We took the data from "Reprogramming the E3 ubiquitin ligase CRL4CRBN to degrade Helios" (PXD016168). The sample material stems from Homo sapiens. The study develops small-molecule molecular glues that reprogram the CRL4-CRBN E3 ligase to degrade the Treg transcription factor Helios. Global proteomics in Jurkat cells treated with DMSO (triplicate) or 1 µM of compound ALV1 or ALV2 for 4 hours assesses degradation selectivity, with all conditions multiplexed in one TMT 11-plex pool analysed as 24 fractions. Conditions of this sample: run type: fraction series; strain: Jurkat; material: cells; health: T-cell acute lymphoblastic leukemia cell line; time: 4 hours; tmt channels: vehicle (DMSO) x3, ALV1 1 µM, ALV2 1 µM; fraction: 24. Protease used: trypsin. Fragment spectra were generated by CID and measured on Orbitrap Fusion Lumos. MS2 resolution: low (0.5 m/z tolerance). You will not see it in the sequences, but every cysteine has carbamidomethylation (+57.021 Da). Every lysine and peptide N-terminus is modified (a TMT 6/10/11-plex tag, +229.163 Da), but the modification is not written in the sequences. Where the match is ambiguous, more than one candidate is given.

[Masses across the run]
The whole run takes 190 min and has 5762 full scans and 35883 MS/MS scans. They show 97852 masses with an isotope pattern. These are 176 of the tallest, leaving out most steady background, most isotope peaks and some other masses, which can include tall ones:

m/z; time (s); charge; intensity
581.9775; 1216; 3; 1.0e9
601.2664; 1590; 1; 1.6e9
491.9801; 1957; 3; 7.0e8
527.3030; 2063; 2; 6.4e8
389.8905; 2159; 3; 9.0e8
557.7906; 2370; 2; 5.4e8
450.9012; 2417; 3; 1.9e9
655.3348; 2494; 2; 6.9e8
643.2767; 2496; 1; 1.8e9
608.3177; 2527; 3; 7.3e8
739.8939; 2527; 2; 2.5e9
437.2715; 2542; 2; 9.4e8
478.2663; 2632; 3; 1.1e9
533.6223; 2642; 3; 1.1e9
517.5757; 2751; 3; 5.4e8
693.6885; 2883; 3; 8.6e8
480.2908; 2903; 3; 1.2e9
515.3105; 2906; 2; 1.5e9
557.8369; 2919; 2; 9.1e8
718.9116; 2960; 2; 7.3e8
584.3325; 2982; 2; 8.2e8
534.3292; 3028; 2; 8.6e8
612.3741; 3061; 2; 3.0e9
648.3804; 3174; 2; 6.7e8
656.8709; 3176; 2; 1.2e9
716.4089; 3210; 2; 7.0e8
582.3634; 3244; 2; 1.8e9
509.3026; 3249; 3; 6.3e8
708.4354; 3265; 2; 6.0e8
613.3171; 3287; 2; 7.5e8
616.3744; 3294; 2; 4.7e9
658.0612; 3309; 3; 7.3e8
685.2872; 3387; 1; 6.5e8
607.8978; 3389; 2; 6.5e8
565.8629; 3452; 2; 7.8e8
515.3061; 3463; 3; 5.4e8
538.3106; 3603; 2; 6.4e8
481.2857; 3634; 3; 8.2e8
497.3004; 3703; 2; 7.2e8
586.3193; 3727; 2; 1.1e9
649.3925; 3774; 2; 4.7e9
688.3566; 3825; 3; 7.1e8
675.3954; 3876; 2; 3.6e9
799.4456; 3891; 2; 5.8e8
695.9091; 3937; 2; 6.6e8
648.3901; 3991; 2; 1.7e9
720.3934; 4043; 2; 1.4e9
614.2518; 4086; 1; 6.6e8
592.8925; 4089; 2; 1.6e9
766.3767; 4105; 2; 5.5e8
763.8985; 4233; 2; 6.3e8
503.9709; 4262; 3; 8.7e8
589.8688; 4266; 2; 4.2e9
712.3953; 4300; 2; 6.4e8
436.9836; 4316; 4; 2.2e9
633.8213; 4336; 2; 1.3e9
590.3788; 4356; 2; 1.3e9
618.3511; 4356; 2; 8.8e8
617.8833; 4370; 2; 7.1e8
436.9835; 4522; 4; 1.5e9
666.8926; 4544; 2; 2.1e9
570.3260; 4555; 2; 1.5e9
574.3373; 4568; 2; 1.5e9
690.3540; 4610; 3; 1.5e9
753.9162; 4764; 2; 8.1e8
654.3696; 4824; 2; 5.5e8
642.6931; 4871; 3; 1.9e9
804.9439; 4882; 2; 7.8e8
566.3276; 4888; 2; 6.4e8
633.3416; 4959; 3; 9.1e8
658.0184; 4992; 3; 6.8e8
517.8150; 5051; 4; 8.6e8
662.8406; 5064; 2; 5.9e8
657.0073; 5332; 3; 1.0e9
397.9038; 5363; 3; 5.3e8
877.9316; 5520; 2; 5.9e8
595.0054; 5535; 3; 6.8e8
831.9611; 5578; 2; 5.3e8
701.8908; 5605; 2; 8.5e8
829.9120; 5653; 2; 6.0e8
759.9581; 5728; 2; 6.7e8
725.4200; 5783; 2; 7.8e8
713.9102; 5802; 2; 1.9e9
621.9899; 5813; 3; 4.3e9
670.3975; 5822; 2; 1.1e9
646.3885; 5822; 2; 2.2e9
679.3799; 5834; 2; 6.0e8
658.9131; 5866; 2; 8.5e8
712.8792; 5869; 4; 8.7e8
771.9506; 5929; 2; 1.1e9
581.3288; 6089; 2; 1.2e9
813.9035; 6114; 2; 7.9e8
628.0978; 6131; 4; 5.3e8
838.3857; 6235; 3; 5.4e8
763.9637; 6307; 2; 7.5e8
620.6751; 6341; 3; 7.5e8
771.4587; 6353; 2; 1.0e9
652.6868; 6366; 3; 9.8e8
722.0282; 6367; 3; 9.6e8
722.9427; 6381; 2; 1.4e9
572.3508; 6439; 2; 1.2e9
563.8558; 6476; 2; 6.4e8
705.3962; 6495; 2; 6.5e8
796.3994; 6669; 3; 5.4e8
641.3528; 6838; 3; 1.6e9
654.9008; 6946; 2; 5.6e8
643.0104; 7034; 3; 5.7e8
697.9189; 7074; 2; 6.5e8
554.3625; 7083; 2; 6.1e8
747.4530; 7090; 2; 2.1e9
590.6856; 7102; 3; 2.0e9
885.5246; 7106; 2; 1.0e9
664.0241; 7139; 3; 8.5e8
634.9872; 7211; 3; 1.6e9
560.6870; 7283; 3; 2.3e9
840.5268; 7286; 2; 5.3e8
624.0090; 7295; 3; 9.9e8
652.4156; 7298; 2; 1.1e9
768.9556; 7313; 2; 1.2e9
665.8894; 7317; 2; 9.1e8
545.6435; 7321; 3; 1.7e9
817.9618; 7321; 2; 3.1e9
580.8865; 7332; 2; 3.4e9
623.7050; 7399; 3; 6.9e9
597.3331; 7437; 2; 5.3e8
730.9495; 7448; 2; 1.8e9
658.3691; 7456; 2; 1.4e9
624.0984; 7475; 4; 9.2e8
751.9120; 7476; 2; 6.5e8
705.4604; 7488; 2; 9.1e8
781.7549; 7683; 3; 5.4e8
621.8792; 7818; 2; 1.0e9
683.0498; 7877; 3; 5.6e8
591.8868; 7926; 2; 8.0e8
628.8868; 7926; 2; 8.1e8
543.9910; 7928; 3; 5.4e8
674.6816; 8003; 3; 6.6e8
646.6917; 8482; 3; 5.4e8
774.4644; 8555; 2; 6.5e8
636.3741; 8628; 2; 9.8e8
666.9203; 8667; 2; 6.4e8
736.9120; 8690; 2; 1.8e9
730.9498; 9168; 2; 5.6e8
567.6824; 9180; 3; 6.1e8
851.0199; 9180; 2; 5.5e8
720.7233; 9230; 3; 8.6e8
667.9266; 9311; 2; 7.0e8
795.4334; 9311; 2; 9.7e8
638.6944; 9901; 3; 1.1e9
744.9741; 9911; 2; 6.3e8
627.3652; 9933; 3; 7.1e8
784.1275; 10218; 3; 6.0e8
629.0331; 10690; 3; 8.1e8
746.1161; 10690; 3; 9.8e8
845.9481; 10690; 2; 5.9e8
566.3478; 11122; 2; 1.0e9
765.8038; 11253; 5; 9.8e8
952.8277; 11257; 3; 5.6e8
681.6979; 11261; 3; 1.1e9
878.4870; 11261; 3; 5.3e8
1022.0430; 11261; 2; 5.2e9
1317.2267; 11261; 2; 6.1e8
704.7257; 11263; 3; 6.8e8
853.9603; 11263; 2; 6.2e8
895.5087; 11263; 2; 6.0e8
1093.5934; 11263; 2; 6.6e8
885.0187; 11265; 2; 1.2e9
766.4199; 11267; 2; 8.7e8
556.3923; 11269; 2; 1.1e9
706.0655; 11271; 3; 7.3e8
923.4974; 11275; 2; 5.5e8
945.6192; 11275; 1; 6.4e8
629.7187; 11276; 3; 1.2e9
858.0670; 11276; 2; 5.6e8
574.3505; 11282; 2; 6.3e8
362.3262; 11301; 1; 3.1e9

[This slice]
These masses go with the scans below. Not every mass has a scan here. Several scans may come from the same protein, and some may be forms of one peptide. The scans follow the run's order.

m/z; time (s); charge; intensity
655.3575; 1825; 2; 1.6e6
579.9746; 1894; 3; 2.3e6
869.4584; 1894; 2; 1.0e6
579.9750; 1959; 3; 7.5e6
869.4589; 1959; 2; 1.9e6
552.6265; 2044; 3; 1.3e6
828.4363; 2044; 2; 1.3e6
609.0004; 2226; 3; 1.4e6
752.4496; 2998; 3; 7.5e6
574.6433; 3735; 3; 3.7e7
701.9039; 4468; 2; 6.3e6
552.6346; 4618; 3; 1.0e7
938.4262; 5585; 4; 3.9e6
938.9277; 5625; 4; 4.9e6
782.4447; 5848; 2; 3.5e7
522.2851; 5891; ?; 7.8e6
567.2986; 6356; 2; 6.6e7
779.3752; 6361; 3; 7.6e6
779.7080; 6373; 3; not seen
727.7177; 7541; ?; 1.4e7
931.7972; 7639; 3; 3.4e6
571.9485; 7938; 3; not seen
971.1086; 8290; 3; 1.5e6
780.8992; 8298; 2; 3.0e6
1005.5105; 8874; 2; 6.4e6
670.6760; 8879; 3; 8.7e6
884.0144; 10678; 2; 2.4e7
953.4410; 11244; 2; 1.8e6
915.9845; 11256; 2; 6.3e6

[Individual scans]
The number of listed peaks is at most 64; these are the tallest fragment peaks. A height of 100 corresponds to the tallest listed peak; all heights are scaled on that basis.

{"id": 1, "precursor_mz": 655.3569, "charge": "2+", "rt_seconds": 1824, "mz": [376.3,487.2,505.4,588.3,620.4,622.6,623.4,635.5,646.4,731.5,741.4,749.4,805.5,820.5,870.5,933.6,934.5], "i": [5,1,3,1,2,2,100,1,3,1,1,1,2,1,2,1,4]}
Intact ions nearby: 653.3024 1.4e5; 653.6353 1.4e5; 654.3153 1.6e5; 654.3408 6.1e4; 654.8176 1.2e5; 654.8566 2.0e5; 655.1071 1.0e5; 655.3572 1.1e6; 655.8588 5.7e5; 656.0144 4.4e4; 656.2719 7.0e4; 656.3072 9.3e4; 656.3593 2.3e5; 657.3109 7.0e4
Ions assigned: 376.3 y1 +K, 620.4 y3 +ED, 934.5 b6, 646.4 prec-H2O^2
Leading candidate: M[Oxidation]LAEEDK - probable; or M[Oxidation]LAEDEK - unlikely
From: Golgin subfamily A member 4 (GOLGA4, Q13439)

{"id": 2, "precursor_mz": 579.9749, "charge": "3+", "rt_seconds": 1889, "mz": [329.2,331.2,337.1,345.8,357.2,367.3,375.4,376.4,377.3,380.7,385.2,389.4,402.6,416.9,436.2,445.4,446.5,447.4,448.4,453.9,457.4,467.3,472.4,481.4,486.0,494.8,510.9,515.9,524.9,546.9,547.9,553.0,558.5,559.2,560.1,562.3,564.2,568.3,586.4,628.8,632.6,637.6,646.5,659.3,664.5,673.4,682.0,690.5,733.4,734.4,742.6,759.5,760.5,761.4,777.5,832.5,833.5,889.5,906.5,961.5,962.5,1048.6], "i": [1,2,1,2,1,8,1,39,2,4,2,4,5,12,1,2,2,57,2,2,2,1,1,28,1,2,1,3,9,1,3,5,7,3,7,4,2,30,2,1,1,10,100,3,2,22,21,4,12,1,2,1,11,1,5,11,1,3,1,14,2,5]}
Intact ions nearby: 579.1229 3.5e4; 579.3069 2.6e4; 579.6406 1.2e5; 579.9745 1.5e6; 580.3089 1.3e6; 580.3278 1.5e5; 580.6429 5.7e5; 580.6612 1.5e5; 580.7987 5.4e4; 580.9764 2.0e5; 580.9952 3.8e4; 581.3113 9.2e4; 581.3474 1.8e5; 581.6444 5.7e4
Ions assigned: 376.4 y1 +K, 447.4 y2 +A, 690.5 y4 +NE, 345.8 y4^2, 777.5 y5 +S, 389.4 y5^2, 906.5 y6 +E, 733.4 b4, 832.5 b5 +V, 416.9 b5^2, 961.5 b6 +E, 481.4 b6^2, 1048.6 b7 +S, 524.9 b7^2, 646.5 b9^2 +NE, 682.0 b10^2 +A, 760.5 y5-NH3, 889.5 y6-NH3, 515.9 b7-H2O^2, 637.6 b9-H2O^2, 377.3 y1+i, 448.4 y2+i, 734.4 b4+i, 761.4 y5-NH3+i, 833.5 b5+i, 962.5 b6+i
Leading candidate: VQEM[Oxidation]VESNEAK - confident
From: GTPase-activating protein and VPS9 domain-containing protein 1 (GAPVD1, Q14C86)

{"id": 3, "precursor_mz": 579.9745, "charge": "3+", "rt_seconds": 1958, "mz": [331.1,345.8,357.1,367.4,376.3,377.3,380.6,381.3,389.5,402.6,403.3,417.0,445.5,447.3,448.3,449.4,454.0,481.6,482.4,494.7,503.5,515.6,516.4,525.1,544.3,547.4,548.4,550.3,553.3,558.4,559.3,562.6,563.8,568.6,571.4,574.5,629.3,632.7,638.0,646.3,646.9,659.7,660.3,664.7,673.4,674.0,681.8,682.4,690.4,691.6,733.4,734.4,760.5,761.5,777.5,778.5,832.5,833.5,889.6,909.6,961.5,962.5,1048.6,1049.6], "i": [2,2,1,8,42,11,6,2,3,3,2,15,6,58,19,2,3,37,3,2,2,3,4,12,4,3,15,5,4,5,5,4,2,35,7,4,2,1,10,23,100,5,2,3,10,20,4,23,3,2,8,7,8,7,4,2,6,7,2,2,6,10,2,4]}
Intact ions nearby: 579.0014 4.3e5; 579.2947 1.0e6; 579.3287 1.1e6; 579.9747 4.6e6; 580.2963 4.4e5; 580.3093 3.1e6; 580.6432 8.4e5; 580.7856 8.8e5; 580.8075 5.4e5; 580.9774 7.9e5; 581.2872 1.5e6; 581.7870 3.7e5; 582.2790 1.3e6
The same precursor as scan 2. Recurring here: scan 2's b7, b7^2, b9^2, y1, y2, y4, y5 and y5^2.
Ions assigned: 376.3 y1 +K, 447.3 y2 +A, 690.4 y4 +NE, 777.5 y5 +S, 389.5 y5^2, 454.0 y6^2 +E, 503.5 y7^2 +V, 733.4 b4, 367.4 b4^2, 832.5 b5 +V, 417.0 b5^2, 961.5 b6 +E, 481.6 b6^2, 1048.6 b7 +S, 525.1 b7^2, 646.3 b9^2 +NE, 760.5 y5-NH3, 377.3 y1+i, 448.3 y2+i
Leading candidate: VQEM[Oxidation]VESNEAK - confident
From: GTPase-activating protein and VPS9 domain-containing protein 1 (GAPVD1, Q14C86)

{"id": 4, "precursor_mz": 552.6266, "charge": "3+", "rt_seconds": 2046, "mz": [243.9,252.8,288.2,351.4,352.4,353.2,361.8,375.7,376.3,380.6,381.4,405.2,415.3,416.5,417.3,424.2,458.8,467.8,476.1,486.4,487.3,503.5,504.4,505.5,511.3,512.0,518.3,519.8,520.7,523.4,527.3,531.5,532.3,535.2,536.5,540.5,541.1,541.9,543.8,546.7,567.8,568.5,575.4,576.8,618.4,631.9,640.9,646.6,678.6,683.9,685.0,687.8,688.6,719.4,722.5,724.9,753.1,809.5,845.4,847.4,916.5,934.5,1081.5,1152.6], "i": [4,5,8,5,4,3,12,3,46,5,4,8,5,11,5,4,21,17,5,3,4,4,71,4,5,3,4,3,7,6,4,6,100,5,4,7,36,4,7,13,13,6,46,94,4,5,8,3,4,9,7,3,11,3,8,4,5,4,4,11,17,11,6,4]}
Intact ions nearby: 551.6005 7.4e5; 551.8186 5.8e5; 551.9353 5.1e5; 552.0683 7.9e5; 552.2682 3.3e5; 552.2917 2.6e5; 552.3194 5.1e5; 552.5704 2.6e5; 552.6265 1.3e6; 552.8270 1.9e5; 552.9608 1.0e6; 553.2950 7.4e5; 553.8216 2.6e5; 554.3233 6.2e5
Ions assigned: 376.3 y1 +K, 504.4 y2 +Q, 575.4 y3 +A, 288.2 y3^2, 722.5 y4 +F, 361.8 y4^2, 809.5 y5 +S, 405.2 y5^2, 519.8 y7^2 +TQ, 618.4 b4, 719.4 b5 +T, 847.4 b6 +Q, 424.2 b6^2, 934.5 b7 +S, 467.8 b7^2, 1081.5 b8 +F, 541.1 b8^2, 1152.6 b9 +A, 576.8 b9^2, 916.5 b7-H2O, 458.8 b7-H2O^2, 532.3 b8-H2O^2, 567.8 b9-H2O^2, 631.9 b10-H2O^2, 546.7 prec-H2O^3, 505.5 y2+i
Leading candidate: ESGDTQSFAQK - confident
From: Golgin subfamily A member 4 (GOLGA4, Q13439)

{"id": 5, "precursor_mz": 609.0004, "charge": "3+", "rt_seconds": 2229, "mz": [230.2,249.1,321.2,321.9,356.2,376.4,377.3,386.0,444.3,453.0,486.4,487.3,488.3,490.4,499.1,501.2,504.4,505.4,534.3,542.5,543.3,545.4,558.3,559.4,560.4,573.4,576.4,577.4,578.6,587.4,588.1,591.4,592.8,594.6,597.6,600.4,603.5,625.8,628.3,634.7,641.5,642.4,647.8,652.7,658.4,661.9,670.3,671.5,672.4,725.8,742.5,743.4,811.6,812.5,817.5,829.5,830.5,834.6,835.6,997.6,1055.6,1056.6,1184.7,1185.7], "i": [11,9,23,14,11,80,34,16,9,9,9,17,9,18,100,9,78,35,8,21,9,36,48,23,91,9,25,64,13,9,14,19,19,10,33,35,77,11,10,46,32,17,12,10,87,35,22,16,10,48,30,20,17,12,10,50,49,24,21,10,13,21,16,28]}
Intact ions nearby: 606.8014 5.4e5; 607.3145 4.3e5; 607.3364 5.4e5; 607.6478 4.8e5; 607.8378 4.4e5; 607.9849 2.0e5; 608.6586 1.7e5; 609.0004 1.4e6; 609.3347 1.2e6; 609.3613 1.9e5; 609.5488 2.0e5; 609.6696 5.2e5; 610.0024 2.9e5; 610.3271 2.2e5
Ions assigned: 376.4 y1 +K, 504.4 y2 +Q, 641.5 y3 +H, 321.2 y3^2, 499.1 y6^2 +PEE, 542.5 y7^2 +S, 634.7 y9^2 +LA, 558.3 b3 +NVD, 742.5 b5 +LA, 829.5 b6 +S, 1055.6 b8 +PE, 1184.7 b9 +E, 592.8 b9^2, 725.8 b11^2 +HQ, 486.4 y2-H2O, 487.3 y2-NH3, 386.0 y4^2 or y8^3, 505.4 y2+i, 559.4 b3+i, 642.4 y3+i
Leading candidate: NVDLASPEEHQK - confident
From: Protein PALS1 (PALS1, Q8N3R9)

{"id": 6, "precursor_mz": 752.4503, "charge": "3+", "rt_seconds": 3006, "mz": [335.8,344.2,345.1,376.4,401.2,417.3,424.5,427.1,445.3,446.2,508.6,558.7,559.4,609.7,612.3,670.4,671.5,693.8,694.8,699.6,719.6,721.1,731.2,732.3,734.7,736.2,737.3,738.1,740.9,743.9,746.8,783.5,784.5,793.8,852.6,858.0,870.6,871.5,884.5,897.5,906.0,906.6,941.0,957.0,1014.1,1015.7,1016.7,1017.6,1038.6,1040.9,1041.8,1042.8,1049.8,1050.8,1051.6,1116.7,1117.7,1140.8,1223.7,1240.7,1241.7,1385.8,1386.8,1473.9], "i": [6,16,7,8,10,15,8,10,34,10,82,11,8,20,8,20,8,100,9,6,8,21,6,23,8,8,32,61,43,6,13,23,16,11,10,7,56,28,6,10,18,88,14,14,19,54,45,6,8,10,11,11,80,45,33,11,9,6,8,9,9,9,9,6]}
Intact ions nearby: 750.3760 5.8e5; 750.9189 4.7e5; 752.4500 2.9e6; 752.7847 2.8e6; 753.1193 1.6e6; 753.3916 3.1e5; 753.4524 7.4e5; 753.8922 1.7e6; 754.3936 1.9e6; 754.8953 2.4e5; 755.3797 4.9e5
Ions assigned: 376.4 y1 +K, 1015.7 y5, 508.6 y5^2, 1116.7 y6 +T, 609.7 y7^2 +T, 1385.8 y9 +PA, 693.8 y9^2, 737.3 y10^2 +S, 793.8 y11^2 +L, 858.0 y12^2 +Q, 906.0 y13^2 +P, 957.0 y14^2 +T, 344.2 b1 +N, 445.3 b2 +T, 670.4 b4 +PQ, 335.8 b4^2, 783.5 b5 +L, 870.6 b6 +S, 1038.6 b8 +PA, 1240.7 b10 +TT, 941.0 b14^2, 852.6 b6-H2O, 1223.7 b10-NH3, 417.3 a2, 424.5 y3^2 or y8-H2O^3, 746.8 prec-H2O^3, 446.2 b2+i, 671.5 b4+i, 871.5 b6+i, 1016.7 y5+i, 1117.7 y6+i, 1241.7 b10+i, 1386.8 y9+i
Leading candidate: NTPQLSPATTPANKK - confident
From: GTPase-activating protein and VPS9 domain-containing protein 1 (GAPVD1, Q14C86)

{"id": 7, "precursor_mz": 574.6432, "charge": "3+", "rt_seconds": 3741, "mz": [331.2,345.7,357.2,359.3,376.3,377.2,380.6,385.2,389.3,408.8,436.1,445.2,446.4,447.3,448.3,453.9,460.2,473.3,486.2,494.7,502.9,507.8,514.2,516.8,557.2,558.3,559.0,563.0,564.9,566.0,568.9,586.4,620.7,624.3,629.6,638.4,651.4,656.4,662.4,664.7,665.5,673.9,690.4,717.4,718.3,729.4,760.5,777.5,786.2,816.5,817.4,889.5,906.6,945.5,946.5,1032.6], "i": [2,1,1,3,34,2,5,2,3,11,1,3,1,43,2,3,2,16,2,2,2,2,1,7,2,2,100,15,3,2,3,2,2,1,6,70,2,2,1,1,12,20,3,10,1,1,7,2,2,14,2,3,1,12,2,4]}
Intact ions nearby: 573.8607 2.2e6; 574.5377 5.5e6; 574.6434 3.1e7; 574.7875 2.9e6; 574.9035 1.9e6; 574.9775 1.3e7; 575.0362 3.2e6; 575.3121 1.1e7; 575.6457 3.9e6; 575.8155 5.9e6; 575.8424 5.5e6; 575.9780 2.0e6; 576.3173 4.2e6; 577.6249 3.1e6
Against scan 3, this peptide measures about 15.99 Da lighter. Recurring here: that scan's y1, y2, y4, y5^2 and y6^2. Shifted by that mass, divided by the ion's charge: that scan's b4 to 717.4, b5 to 816.5, b5^2 to 408.8, b6 to 945.5, b6^2 to 473.3.
Ions assigned: 376.3 y1 +K, 447.3 y2 +A, 690.4 y4 +NE, 389.3 y5^2 +S, 453.9 y6^2 +E, 586.4 b3 +VQE, 717.4 b4 +M, 816.5 b5 +V, 408.8 b5^2, 945.5 b6 +E, 473.3 b6^2, 1032.6 b7 +S, 516.8 b7^2, 638.4 b9^2 +NE, 673.9 b10^2 +A, 760.5 y5-NH3, 889.5 y6-NH3, 564.9 b8-H2O^2, 377.2 y1+i, 448.3 y2+i, 718.3 b4+i, 817.4 b5+i, 946.5 b6+i
Leading candidate: VQEMVESNEAK - confident
From: GTPase-activating protein and VPS9 domain-containing protein 1 (GAPVD1, Q14C86)

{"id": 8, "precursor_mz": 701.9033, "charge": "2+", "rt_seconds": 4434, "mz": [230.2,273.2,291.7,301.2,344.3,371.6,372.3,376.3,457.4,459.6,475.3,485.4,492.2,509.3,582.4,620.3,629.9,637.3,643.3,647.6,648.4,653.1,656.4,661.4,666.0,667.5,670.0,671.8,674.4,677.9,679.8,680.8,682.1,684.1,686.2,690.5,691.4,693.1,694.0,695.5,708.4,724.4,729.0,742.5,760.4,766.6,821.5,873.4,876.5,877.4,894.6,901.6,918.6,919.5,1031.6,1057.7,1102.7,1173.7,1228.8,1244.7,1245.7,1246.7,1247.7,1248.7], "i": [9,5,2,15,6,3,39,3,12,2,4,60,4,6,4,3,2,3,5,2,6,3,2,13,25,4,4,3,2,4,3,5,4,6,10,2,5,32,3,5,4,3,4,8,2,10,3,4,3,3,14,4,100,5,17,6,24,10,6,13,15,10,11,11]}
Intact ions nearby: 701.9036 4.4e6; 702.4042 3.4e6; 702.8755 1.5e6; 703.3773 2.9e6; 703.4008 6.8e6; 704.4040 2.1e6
Ions assigned: 509.3 y4, 637.3 y5 +Q, 708.4 y6 +A, 821.5 y7 +I, 918.6 y8 +P, 1031.6 y9 +L, 1102.7 y10 +A, 301.2 b1 +A, 372.3 b2 +A, 485.4 b3 +L, 582.4 b4 +P, 695.5 b5 +I, 766.6 b6 +A, 894.6 b7 +Q, 1057.7 b8 +Y, 1228.8 b10 +GN, 492.2 y4-NH3, 620.3 y5-NH3, 691.4 y6-NH3, 901.6 y8-NH3, 876.5 b7-H2O, 273.2 a1, 344.3 a2, 457.4 a3, 667.5 a5, 693.1 prec-H2O^2, 919.5 y8+i
Leading candidate: AALPIAQYGNR - confident
From: Probable ATP-dependent RNA helicase DHX34 (DHX34, Q14147)

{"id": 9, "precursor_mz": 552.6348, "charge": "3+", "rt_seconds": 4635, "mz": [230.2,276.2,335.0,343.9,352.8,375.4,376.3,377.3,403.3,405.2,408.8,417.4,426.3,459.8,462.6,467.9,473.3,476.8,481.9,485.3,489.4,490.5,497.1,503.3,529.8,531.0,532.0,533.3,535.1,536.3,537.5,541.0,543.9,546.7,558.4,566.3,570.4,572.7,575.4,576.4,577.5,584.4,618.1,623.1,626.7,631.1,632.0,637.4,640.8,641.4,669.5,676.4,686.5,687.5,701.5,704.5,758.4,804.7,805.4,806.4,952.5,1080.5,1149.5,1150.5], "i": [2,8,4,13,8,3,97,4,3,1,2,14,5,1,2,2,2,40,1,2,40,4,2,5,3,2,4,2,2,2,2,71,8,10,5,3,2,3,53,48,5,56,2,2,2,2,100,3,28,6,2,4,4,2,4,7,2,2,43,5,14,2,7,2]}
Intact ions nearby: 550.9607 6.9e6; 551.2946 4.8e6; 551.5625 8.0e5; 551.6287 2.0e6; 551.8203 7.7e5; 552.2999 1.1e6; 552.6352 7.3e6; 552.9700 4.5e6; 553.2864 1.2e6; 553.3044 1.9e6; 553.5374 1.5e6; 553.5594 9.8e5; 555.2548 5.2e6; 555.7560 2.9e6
Ions assigned: 376.3 y1 +K, 489.4 y2 +L, 576.4 y3 +S, 704.5 y4 +Q, 352.8 y4^2, 426.3 y5^2 +F, 676.4 b4, 805.4 b5 +E, 403.3 b5^2, 952.5 b6 +F, 476.8 b6^2, 1080.5 b7 +Q, 541.0 b7^2, 584.4 b8^2 +S, 640.8 b9^2 +L, 558.4 y3-H2O, 686.5 y4-H2O, 343.9 y4-H2O^2, 417.4 y5-H2O^2, 467.9 b6-H2O^2, 532.0 b7-H2O^2, 575.4 b8-H2O^2, 632.0 b9-H2O^2, 377.3 y1+i, 490.5 y2+i, 577.5 y3+i, 806.4 b5+i
Leading candidate: TTDEEFQSLK - confident
From: Golgin subfamily A member 4 (GOLGA4, Q13439)

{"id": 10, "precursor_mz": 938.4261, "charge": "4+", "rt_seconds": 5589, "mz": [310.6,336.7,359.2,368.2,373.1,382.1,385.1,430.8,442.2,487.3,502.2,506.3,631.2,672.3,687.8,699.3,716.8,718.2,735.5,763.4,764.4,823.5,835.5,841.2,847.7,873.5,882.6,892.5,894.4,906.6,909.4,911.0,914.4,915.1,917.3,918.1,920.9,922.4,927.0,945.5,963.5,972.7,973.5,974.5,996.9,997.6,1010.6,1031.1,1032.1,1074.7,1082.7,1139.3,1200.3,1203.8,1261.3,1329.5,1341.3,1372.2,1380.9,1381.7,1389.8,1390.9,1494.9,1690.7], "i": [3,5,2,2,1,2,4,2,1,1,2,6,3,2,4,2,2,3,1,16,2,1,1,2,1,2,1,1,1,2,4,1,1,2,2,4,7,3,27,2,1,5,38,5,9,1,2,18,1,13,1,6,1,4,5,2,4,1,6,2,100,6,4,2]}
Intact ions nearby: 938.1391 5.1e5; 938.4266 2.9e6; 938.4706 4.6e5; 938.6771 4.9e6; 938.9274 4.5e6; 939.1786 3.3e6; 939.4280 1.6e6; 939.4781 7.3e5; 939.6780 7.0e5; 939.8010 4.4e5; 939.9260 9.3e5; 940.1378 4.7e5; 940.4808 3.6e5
Ions assigned: 918.1 y16^2, 1031.1 y18^2 +PE, 687.8 y18^3, 1074.7 y19^2 +S, 1139.3 y20^2 +E, 1203.8 y21^2 +E, 1261.3 y22^2 +D, 1341.3 y23^2 +C, 1389.8 y24^2 +P, 927.0 y24^3, 1494.9 y26^2 +PL, 996.9 y26^3, 506.3 b2 +EM[Oxidation], 763.4 b4 +PC, 973.5 b6 +PL, 1010.6 b24^3, 1380.9 y24-H2O^2, 764.4 b4+i, 974.5 b6+i
Leading candidate: EM[Oxidation]PCPLPCDEESPEAELHNHGIQINSCSVR - confident
From: Nuclear autoantigen Sp-100 (SP100, P23497)

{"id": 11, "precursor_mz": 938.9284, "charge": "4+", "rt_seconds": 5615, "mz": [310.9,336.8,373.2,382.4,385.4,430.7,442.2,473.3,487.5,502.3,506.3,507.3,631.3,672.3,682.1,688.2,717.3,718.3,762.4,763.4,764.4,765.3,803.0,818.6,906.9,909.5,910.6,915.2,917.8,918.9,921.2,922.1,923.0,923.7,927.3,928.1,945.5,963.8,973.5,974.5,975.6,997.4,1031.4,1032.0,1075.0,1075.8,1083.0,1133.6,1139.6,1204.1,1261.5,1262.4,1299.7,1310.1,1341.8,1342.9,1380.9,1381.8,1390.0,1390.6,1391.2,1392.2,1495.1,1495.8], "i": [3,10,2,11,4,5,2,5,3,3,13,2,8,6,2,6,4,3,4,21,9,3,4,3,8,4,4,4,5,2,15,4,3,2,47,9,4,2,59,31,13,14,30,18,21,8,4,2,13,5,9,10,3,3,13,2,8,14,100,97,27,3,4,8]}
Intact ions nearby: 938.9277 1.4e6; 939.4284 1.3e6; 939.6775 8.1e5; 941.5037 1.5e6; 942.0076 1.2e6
Ions assigned: 1133.6 y10, 1031.4 y18^2, 688.2 y18^3, 1075.0 y19^2 +S, 1139.6 y20^2 +E, 1204.1 y21^2 +E, 1261.5 y22^2 +D, 1341.8 y23^2 +C, 1390.0 y24^2 +P, 927.3 y24^3, 1495.1 y26^2 +PL, 997.4 y26^3, 1083.0 y28^3 +PC, 506.3 b2 +EM[Oxidation], 763.4 b4 +PC, 382.4 b4^2, 973.5 b6 +PL, 1310.1 b20^2, 909.5 y16-H2O^2, 921.2 y24-H2O^3, 507.3 b2+i, 764.4 b4+i, 974.5 b6+i
Leading candidate: EM[Oxidation]PCPLPCDEESPEAELHN[Deamidated]HGIQINSCSVR with an M+1 precursor - likely; or EM[Oxidation]PCPLPCDEESPEAELHNHGIQINSCSVR with an M+2 precursor - unlikely
From: Nuclear autoantigen Sp-100 (SP100, P23497)

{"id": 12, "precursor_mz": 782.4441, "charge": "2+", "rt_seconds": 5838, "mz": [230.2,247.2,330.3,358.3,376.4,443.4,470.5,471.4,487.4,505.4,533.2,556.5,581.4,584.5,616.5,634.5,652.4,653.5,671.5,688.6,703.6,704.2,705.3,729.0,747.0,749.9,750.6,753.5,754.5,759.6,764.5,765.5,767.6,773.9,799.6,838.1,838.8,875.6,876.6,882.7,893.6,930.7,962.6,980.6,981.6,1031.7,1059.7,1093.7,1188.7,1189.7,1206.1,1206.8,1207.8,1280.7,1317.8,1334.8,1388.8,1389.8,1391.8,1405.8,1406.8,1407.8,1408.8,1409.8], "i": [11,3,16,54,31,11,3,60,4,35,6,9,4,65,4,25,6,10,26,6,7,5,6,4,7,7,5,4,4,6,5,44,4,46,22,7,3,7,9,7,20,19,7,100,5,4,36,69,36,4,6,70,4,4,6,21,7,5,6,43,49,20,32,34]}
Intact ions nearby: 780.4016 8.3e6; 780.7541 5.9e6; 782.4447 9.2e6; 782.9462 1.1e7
Ions assigned: 376.4 y1 +K, 505.4 y2 +E, 634.5 y3 +E, 765.5 y4 +M, 893.6 y5 +Q, 980.6 y6 +S, 1093.7 y7 +L, 1206.8 y8 +L, 358.3 b1 +Q, 471.4 b2 +L, 584.5 b3 +L, 671.5 b4 +S, 799.6 b5 +Q, 930.7 b6 +M, 1059.7 b7 +E, 1188.7 b8 +E, 487.4 y2-H2O, 616.5 y3-H2O, 875.6 y5-H2O, 876.6 y5-NH3, 962.6 y6-H2O, 653.5 b4-H2O, 330.3 a1, 443.4 a2, 556.5 a3, 1031.7 a7, 773.9 prec-H2O^2, 981.6 y6+i, 1207.8 y8+i
Leading candidate: QLLSQMEEK - confident
From: Golgin subfamily A member 4 (GOLGA4, Q13439)

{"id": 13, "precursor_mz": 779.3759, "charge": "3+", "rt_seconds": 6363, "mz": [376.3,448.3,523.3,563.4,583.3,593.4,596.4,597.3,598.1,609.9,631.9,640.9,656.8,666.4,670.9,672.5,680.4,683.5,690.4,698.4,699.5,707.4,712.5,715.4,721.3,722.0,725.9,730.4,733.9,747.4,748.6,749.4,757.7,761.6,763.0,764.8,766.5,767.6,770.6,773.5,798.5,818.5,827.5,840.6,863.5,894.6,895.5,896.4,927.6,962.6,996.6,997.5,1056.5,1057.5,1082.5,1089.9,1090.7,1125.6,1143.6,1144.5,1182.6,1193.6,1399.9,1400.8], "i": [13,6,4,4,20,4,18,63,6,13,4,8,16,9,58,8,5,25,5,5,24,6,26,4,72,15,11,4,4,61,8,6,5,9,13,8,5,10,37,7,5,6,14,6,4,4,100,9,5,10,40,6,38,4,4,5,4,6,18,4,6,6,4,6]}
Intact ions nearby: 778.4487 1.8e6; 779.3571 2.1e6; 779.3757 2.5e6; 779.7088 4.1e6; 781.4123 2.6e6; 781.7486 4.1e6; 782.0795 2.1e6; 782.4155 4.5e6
Ions assigned: 376.3 y1 +K, 523.3 y2 +F, 683.5 y3 +C, 798.5 y4 +D, 895.5 y5 +P, 448.3 y5^2, 996.6 y6 +T, 1143.6 y7 +F, 640.9 y8^2 +H, 680.4 b4, 840.6 b5 +C, 927.6 b6 +S, 1056.5 b7 +E, 1193.6 b8 +H, 597.3 b8^2, 670.9 b9^2 +F, 721.3 b10^2 +T, 827.5 b12^2 +PD, 666.4 y3-NH3, 1125.6 y7-H2O, 563.4 y7-H2O^2, 631.9 y8-H2O^2, 712.5 b10-H2O^2, 818.5 b12-H2O^2, 896.4 y5+i, 997.5 y6+i, 1057.5 b7+i, 1144.5 y7+i
Leading candidate: YSSICSEHFTPDCFK - confident
From: THAP domain-containing protein 1 (THAP1, Q9NVV9)

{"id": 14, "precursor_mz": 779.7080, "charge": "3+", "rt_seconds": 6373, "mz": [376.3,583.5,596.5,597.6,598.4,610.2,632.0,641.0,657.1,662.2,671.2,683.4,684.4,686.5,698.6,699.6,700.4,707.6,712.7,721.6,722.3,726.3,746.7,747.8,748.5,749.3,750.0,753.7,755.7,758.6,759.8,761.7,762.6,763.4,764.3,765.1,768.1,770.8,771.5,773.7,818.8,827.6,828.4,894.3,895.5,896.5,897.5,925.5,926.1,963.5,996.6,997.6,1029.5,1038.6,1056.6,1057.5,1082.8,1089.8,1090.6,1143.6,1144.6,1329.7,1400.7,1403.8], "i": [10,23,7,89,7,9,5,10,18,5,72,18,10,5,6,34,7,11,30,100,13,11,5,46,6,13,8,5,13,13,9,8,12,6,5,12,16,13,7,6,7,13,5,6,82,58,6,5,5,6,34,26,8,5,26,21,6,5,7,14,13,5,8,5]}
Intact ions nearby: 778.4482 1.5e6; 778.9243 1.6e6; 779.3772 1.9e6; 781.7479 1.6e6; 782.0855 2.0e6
Ions assigned: 376.3 y1 +K, 683.4 y3 +CF, 895.5 y5 +PD, 996.6 y6 +T, 1143.6 y7 +F, 641.0 y8^2 +H, 749.3 y10^2 +SE, 1056.6 b7, 597.6 b8^2 +H, 671.2 b9^2 +F, 721.6 b10^2 +T, 827.6 b12^2 +PD, 632.0 y8-H2O^2, 963.5 y14-H2O^2, 1038.6 b7-H2O, 684.4 y3+i, 896.5 y5+i, 997.6 y6+i, 1057.5 b7+i, 1144.6 y7+i
Leading candidate: YSSICSEHFTPDCFK with an M+1 precursor - confident
From: THAP domain-containing protein 1 (THAP1, Q9NVV9)

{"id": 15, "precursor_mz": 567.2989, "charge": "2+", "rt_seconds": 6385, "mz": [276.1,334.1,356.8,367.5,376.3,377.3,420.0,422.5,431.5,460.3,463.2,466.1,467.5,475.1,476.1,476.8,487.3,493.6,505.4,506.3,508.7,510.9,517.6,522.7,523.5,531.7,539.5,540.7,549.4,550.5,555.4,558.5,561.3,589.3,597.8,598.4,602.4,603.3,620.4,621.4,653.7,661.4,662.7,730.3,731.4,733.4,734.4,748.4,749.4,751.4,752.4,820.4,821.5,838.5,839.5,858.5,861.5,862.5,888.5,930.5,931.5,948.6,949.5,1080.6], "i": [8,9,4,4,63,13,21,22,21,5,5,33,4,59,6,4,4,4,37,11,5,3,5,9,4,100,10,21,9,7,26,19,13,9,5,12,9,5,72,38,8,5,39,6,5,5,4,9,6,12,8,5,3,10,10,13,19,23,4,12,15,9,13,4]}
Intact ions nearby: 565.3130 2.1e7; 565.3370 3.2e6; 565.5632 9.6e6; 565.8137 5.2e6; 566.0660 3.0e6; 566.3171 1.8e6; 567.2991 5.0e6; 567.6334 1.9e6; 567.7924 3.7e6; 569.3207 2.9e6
Ions assigned: nothing assigned
Leading candidate: no confident match

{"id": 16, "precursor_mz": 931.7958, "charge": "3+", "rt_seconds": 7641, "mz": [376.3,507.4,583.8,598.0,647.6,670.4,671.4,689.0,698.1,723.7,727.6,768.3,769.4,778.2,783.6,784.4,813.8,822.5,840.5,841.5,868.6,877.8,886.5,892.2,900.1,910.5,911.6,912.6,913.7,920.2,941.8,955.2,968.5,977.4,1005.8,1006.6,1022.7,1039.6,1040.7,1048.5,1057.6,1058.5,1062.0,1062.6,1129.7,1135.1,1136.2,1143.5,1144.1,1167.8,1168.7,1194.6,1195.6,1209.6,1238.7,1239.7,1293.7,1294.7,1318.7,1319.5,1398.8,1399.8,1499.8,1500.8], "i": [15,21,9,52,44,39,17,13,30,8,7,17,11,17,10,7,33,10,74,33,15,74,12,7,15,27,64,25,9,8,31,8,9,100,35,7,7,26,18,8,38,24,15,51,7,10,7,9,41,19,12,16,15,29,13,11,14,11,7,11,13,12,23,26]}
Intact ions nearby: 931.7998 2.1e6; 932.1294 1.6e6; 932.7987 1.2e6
Ions assigned: 376.3 y1 +K, 507.4 y2 +M, 670.4 y3 +Y, 783.6 y4 +L, 840.5 y5 +G, 911.6 y6 +A, 1039.6 y7 +Q, 1167.8 y8 +Q, 1238.7 y9 +A, 1398.8 y10 +C, 1499.8 y11 +T, 910.5 b6, 1057.6 b7 +F, 1194.6 b8 +H, 598.0 b8^2, 1293.7 b9 +V, 647.6 b9^2, 698.1 b10^2 +T, 778.2 b11^2 +C, 813.8 b12^2 +A, 877.8 b13^2 +Q, 1005.8 b16^2 +QAG, 1062.0 b17^2 +L, 1143.5 b18^2 +Y, 1022.7 y7-NH3, 689.0 b10-H2O^2, 822.5 y5-H2O or b5-NH3, 868.6 y13^2 or b13-H2O^2, 941.8 b14^2 or y14^2, 977.4 b15^2 or y15^2, 671.4 y3+i, 841.5 y5+i, 912.6 y6+i, 1040.7 y7+i, 1058.5 b7+i, 1168.7 y8+i, 1195.6 b8+i, 1239.7 y9+i, 1294.7 b9+i, 1399.8 y10+i, 1500.8 y11+i
Leading candidate: ANCYTAFHVTCAQQAGLYMK with an M+1 precursor - possible; or ANCYTAFHVTCAQ[Deamidated]QAGLYMK - unlikely; or AN[Deamidated]CYTAFHVTCAQQAGLYMK - unlikely; or ANCYTAFHVTCAQQ[Deamidated]AGLYMK - unlikely
From: Peregrin (BRPF1, P55201)

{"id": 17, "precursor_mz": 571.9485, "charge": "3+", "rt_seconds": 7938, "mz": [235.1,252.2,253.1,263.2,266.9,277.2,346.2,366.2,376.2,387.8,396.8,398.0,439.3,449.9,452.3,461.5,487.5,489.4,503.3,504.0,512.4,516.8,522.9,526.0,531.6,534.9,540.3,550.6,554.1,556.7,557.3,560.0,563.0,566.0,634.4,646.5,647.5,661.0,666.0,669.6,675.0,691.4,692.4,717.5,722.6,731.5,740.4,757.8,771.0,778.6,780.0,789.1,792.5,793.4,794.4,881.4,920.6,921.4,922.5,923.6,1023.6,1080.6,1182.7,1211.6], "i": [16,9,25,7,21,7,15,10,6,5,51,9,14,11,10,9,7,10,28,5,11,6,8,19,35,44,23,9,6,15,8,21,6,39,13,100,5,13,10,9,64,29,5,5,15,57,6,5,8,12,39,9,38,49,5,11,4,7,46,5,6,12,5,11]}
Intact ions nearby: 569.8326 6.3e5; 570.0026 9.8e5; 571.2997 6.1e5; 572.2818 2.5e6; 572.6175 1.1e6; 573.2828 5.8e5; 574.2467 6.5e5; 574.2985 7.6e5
Ions assigned: 253.1 y2 +PH, 366.2 y3 +I, 503.3 y4 +H, 252.2 y4^2, 634.4 y5 +M, 691.4 y6 +G, 346.2 y6^2, 792.5 y7 +T, 396.8 y7^2, 921.4 y8 +E, 461.5 y8^2, 534.9 y9^2 +F, 646.5 b4, 793.4 b5 +F, 922.5 b6 +E, 1023.6 b7 +T, 512.4 b7^2, 1080.6 b8 +G, 1211.6 b9 +M, 675.0 b10^2 +H, 731.5 b11^2 +I, 780.0 b12^2 +P, 235.1 y2-H2O, 387.8 y7-H2O^2, 526.0 y9-H2O^2, 666.0 b10-H2O^2, 722.6 b11-H2O^2, 771.0 b12-H2O^2, 452.3 y8-H2O^2 or y12^3, 566.0 prec-H2O^3, 647.5 b4+i, 692.4 y6+i, 794.4 b5+i, 923.6 b6+i
Leading candidate: MGIDFETGMHIPH - confident
From: Peregrin (BRPF1, P55201)

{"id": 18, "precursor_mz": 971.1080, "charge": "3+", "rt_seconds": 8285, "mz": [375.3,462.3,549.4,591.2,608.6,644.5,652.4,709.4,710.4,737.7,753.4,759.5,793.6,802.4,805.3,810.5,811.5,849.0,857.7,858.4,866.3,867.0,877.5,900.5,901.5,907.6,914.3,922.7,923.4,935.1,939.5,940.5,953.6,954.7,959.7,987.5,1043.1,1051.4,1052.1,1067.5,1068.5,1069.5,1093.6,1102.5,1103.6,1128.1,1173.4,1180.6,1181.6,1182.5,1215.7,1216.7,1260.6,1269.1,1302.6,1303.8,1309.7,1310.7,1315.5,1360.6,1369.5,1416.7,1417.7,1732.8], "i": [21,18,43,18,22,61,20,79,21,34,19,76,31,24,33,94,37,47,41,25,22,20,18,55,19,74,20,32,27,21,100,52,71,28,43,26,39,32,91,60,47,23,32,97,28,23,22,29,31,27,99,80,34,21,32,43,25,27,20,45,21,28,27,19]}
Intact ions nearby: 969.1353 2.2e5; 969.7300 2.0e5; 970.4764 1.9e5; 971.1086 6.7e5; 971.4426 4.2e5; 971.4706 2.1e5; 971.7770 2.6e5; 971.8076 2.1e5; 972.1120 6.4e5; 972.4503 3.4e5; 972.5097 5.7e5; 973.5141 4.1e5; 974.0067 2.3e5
Ions assigned: 375.3 y3 +SLR, 462.3 y4 +S, 549.4 y5 +S, 709.4 y6 +C, 810.5 y7 +T, 939.5 y8 +E, 1067.5 y9 +Q, 1180.6 y10 +L, 1309.7 y11 +E, 805.3 y14^2 +NGE, 849.0 y15^2 +S, 753.4 b5, 900.5 b6 +F, 987.5 b7 +S, 1215.7 b9 +DL, 1302.6 b10 +S, 1416.7 b11 +N, 737.7 b12^2 +G, 866.3 b14^2 +EE, 1051.4 b17^2 +LQE, 1269.1 b21^2, 1369.5 b23^2 +SL, 857.7 b14-H2O^2, 914.3 b15-H2O^2, 1303.8 b22-H2O^2, 1102.5 b8 or b18^2, 710.4 y6+i, 811.5 y7+i, 901.5 b6+i, 940.5 y8+i, 1068.5 y9+i, 1216.7 b9+i, 1417.7 b11+i
Leading candidate: FSSSDFSDLSNGEELQETCSSSLR - confident
From: Nuclear autoantigen Sp-100 (SP100, P23497)

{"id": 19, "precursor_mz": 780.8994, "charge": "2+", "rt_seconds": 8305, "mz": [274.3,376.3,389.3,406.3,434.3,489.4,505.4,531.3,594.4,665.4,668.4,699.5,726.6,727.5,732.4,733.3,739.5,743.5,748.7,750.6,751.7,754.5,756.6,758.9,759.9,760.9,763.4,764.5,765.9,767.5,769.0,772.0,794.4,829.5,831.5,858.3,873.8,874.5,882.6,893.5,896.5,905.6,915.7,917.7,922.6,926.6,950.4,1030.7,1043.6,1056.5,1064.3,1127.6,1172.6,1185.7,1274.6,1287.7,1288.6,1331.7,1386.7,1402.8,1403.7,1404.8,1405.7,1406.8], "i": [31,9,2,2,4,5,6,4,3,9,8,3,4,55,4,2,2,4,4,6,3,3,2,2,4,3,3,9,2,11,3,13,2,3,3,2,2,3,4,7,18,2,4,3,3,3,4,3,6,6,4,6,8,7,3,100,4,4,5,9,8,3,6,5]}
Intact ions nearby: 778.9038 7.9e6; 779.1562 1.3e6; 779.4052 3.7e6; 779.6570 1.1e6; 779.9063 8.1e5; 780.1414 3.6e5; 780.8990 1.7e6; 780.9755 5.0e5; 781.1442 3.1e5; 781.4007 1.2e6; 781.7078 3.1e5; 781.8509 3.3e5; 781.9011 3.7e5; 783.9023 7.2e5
Ions assigned: 274.3 y2 +VR, 389.3 y3 +D, 665.4 y5 +FE, 794.4 y6 +Q[Deamidated], 893.5 y7 +V, 1056.5 y8 +Y, 1127.6 y9 +A, 1274.6 y10 +F, 434.3 b2 +GF, 505.4 b3 +A, 668.4 b4 +Y, 767.5 b5 +V, 896.5 b6 +Q[Deamidated], 1043.6 b7 +F, 1172.6 b8 +E, 1287.7 b9 +D, 1386.7 b10 +V, 406.3 a2, 739.5 a5, 772.0 prec-H2O^2, 1288.6 b9+i
Leading candidate: GFAYVQ[Deamidated]FEDVR - confident
From: Serine/arginine-rich splicing factor 10 (SRSF10, O75494) (or a close relative)

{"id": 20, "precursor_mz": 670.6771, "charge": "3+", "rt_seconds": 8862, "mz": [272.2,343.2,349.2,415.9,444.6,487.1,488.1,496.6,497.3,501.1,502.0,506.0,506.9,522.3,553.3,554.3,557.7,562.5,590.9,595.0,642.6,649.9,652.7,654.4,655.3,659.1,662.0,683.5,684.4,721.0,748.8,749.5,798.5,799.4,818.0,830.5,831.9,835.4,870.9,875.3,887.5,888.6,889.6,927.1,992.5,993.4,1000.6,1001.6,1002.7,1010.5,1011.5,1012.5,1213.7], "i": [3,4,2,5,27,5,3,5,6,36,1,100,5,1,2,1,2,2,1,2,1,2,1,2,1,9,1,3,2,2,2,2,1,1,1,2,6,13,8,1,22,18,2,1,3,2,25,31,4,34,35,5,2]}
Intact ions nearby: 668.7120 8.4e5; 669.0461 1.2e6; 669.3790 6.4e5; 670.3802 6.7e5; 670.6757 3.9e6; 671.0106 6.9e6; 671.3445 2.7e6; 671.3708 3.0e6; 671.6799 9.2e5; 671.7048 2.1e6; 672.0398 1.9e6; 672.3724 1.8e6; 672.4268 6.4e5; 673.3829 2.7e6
Ions assigned: 349.2 y3 +SSR, 654.4 y6 +TGF, 1010.5 y10, 506.0 y10^2, 683.5 b4, 415.9 b5^2 +F, 887.5 b6 +G, 444.6 b6^2, 1000.6 b7 +I, 501.1 b7^2, 992.5 y10-H2O, 655.3 y6+i, 684.4 b4+i, 993.4 y10-H2O+i
Leading candidate: EPLNFGIPDGSTGFSSR - confident
From: Receptor-binding cancer antigen expressed on SiSo cells (EBAG9, O00559)

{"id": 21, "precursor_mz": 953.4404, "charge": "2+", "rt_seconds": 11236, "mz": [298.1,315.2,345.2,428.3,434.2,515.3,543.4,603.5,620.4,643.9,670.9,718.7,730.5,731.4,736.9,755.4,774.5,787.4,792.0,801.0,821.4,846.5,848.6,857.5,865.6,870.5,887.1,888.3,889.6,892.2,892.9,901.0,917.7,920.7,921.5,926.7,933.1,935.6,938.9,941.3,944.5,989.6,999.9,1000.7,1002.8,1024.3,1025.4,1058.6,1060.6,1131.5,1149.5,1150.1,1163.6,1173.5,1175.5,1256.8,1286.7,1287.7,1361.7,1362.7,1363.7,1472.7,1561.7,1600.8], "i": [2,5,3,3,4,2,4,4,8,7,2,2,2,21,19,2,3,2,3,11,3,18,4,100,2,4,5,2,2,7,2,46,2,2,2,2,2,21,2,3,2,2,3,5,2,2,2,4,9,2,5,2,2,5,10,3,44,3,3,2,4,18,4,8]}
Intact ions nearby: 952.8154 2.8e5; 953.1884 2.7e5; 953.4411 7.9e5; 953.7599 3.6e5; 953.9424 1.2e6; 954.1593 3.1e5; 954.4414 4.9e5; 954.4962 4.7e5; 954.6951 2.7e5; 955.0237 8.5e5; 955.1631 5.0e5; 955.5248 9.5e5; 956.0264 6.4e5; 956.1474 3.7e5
Ions assigned: 434.2 y4, 620.4 y5 +W, 848.6 y7 +DI, 1060.6 y9 +PD, 1175.5 y10 +D, 1363.7 y12 +GM, 1561.7 y14 +PT, 345.2 b1 +D, 543.4 b3 +PT, 731.4 b5 +GM, 846.5 b6 +D, 1058.6 b8 +PD, 1173.5 b9 +D, 1286.7 b10 +I, 1472.7 b11 +W, 1600.8 b12 +Q, 515.3 a3, 1287.7 b10+i
Leading candidate: DPTGMDPDDIWQLSS - confident
From: Signal peptidase complex subunit 2 (SPCS2, Q15005)

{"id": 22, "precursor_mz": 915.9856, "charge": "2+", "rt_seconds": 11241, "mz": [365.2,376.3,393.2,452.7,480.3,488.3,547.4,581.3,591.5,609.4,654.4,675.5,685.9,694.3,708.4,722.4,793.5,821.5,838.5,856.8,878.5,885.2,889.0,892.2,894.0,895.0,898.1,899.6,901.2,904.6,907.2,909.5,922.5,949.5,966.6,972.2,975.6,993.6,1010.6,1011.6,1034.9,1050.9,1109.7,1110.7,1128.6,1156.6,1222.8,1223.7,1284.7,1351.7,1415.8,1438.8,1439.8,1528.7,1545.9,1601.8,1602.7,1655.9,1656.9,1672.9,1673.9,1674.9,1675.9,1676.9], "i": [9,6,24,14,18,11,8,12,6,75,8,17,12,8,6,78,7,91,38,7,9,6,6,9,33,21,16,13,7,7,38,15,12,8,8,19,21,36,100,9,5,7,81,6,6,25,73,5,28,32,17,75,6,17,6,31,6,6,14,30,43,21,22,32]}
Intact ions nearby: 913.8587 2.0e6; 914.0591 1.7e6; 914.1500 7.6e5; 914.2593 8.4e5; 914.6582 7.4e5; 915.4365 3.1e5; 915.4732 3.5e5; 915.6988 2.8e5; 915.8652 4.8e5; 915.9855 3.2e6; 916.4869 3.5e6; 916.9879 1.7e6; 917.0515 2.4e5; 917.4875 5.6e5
Ions assigned: 547.4 y4, 675.5 y5 +Q, 838.5 y6 +Y, 909.5 y7 +A, 1010.6 y8 +T, 1109.7 y9 +V, 1222.8 y10 +L, 1351.7 y11 +E, 1438.8 y12 +S, 393.2 b1 +Y, 480.3 b2 +S, 609.4 b3 +E, 722.4 b4 +L, 821.5 b5 +V, 922.5 b6 +T, 993.6 b7 +A, 1156.6 b8 +Y, 1284.7 b9 +Q, 1415.8 b10 +M, 1528.7 b11 +L, 1656.9 b12 +Q, 591.5 b3-H2O, 904.6 b6-H2O, 975.6 b7-H2O, 365.2 a1, 581.3 a3, 793.5 a5, 1128.6 a8, 907.2 prec-H2O^2, 1011.6 y8+i, 1110.7 y9+i, 1223.7 y10+i, 1439.8 y12+i
Leading candidate: YSELVTAYQMLQR - confident
From: Golgin subfamily A member 4 (GOLGA4, Q13439)

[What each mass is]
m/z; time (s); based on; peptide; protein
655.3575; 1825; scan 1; M[Oxidation]LAEEDK; GOLGA4
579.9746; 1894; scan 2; VQEM[Oxidation]VESNEAK; GAPVD1
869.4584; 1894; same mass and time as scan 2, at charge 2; VQEM[Oxidation]VESNEAK; GAPVD1
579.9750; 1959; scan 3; VQEM[Oxidation]VESNEAK; GAPVD1
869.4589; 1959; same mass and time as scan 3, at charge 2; VQEM[Oxidation]VESNEAK; GAPVD1
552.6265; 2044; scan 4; ESGDTQSFAQK; GOLGA4
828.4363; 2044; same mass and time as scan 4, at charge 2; ESGDTQSFAQK; GOLGA4
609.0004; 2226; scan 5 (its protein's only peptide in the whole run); NVDLASPEEHQK; PALS1 (rests on one peptide)
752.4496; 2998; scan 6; NTPQLSPATTPANKK; GAPVD1
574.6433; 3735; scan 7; VQEMVESNEAK; GAPVD1
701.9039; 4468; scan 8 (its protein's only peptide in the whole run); AALPIAQYGNR; DHX34 (rests on one peptide)
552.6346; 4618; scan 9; TTDEEFQSLK; GOLGA4
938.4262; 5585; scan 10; EM[Oxidation]PCPLPCDEESPEAELHNHGIQINSCSVR; SP100
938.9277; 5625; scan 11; EM[Oxidation]PCPLPCDEESPEAELHN[Deamidated]HGIQINSCSVR with an M+1 precursor (uncertain); SP100
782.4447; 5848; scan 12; QLLSQMEEK; GOLGA4
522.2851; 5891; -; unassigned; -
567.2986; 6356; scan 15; unassigned; -
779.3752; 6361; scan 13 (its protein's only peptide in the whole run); YSSICSEHFTPDCFK; THAP1 (rests on one peptide)
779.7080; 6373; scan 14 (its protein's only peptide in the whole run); YSSICSEHFTPDCFK with an M+1 precursor; THAP1 (rests on one peptide)
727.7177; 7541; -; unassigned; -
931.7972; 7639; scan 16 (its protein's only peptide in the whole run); ANCYTAFHVTCAQQAGLYMK with an M+1 precursor (uncertain); BRPF1 (rests on one peptide)
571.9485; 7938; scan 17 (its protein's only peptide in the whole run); MGIDFETGMHIPH; BRPF1 (rests on one peptide)
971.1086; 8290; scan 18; FSSSDFSDLSNGEELQETCSSSLR; SP100
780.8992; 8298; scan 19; GFAYVQ[Deamidated]FEDVR; SRSF10 (or a close relative)
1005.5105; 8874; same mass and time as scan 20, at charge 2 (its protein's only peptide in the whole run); EPLNFGIPDGSTGFSSR; EBAG9 (rests on one peptide)
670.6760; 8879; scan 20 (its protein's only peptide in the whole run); EPLNFGIPDGSTGFSSR; EBAG9 (rests on one peptide)
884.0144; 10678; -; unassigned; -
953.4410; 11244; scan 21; DPTGMDPDDIWQLSS; SPCS2
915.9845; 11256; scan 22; YSELVTAYQMLQR; GOLGA4

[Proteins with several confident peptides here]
- Scans 1, 4, 9, 12 and 22: 5 peptides of Golgin subfamily A member 4 (GOLGA4, Q13439). These scans cover residues 54-64, 157-169, 1162-1168, 1180-1189 and 1654-1662 of its 2230 residues.
- Scans 2, 3, 6 and 7: 2 peptides of GTPase-activating protein and VPS9 domain-containing protein 1 (GAPVD1, Q14C86). These scans cover residues 247-257 and 461-475 of its 1478 residues.
- Scans 10, 11 and 18: 2 peptides of Nuclear autoantigen Sp-100 (SP100, P23497). These scans cover residues 263-292 and 450-473 of its 879 residues.
- Scans 16 and 17: 2 peptides of Peregrin (BRPF1, P55201). These scans cover residues 403-422 and 739-751 of its 1214 residues.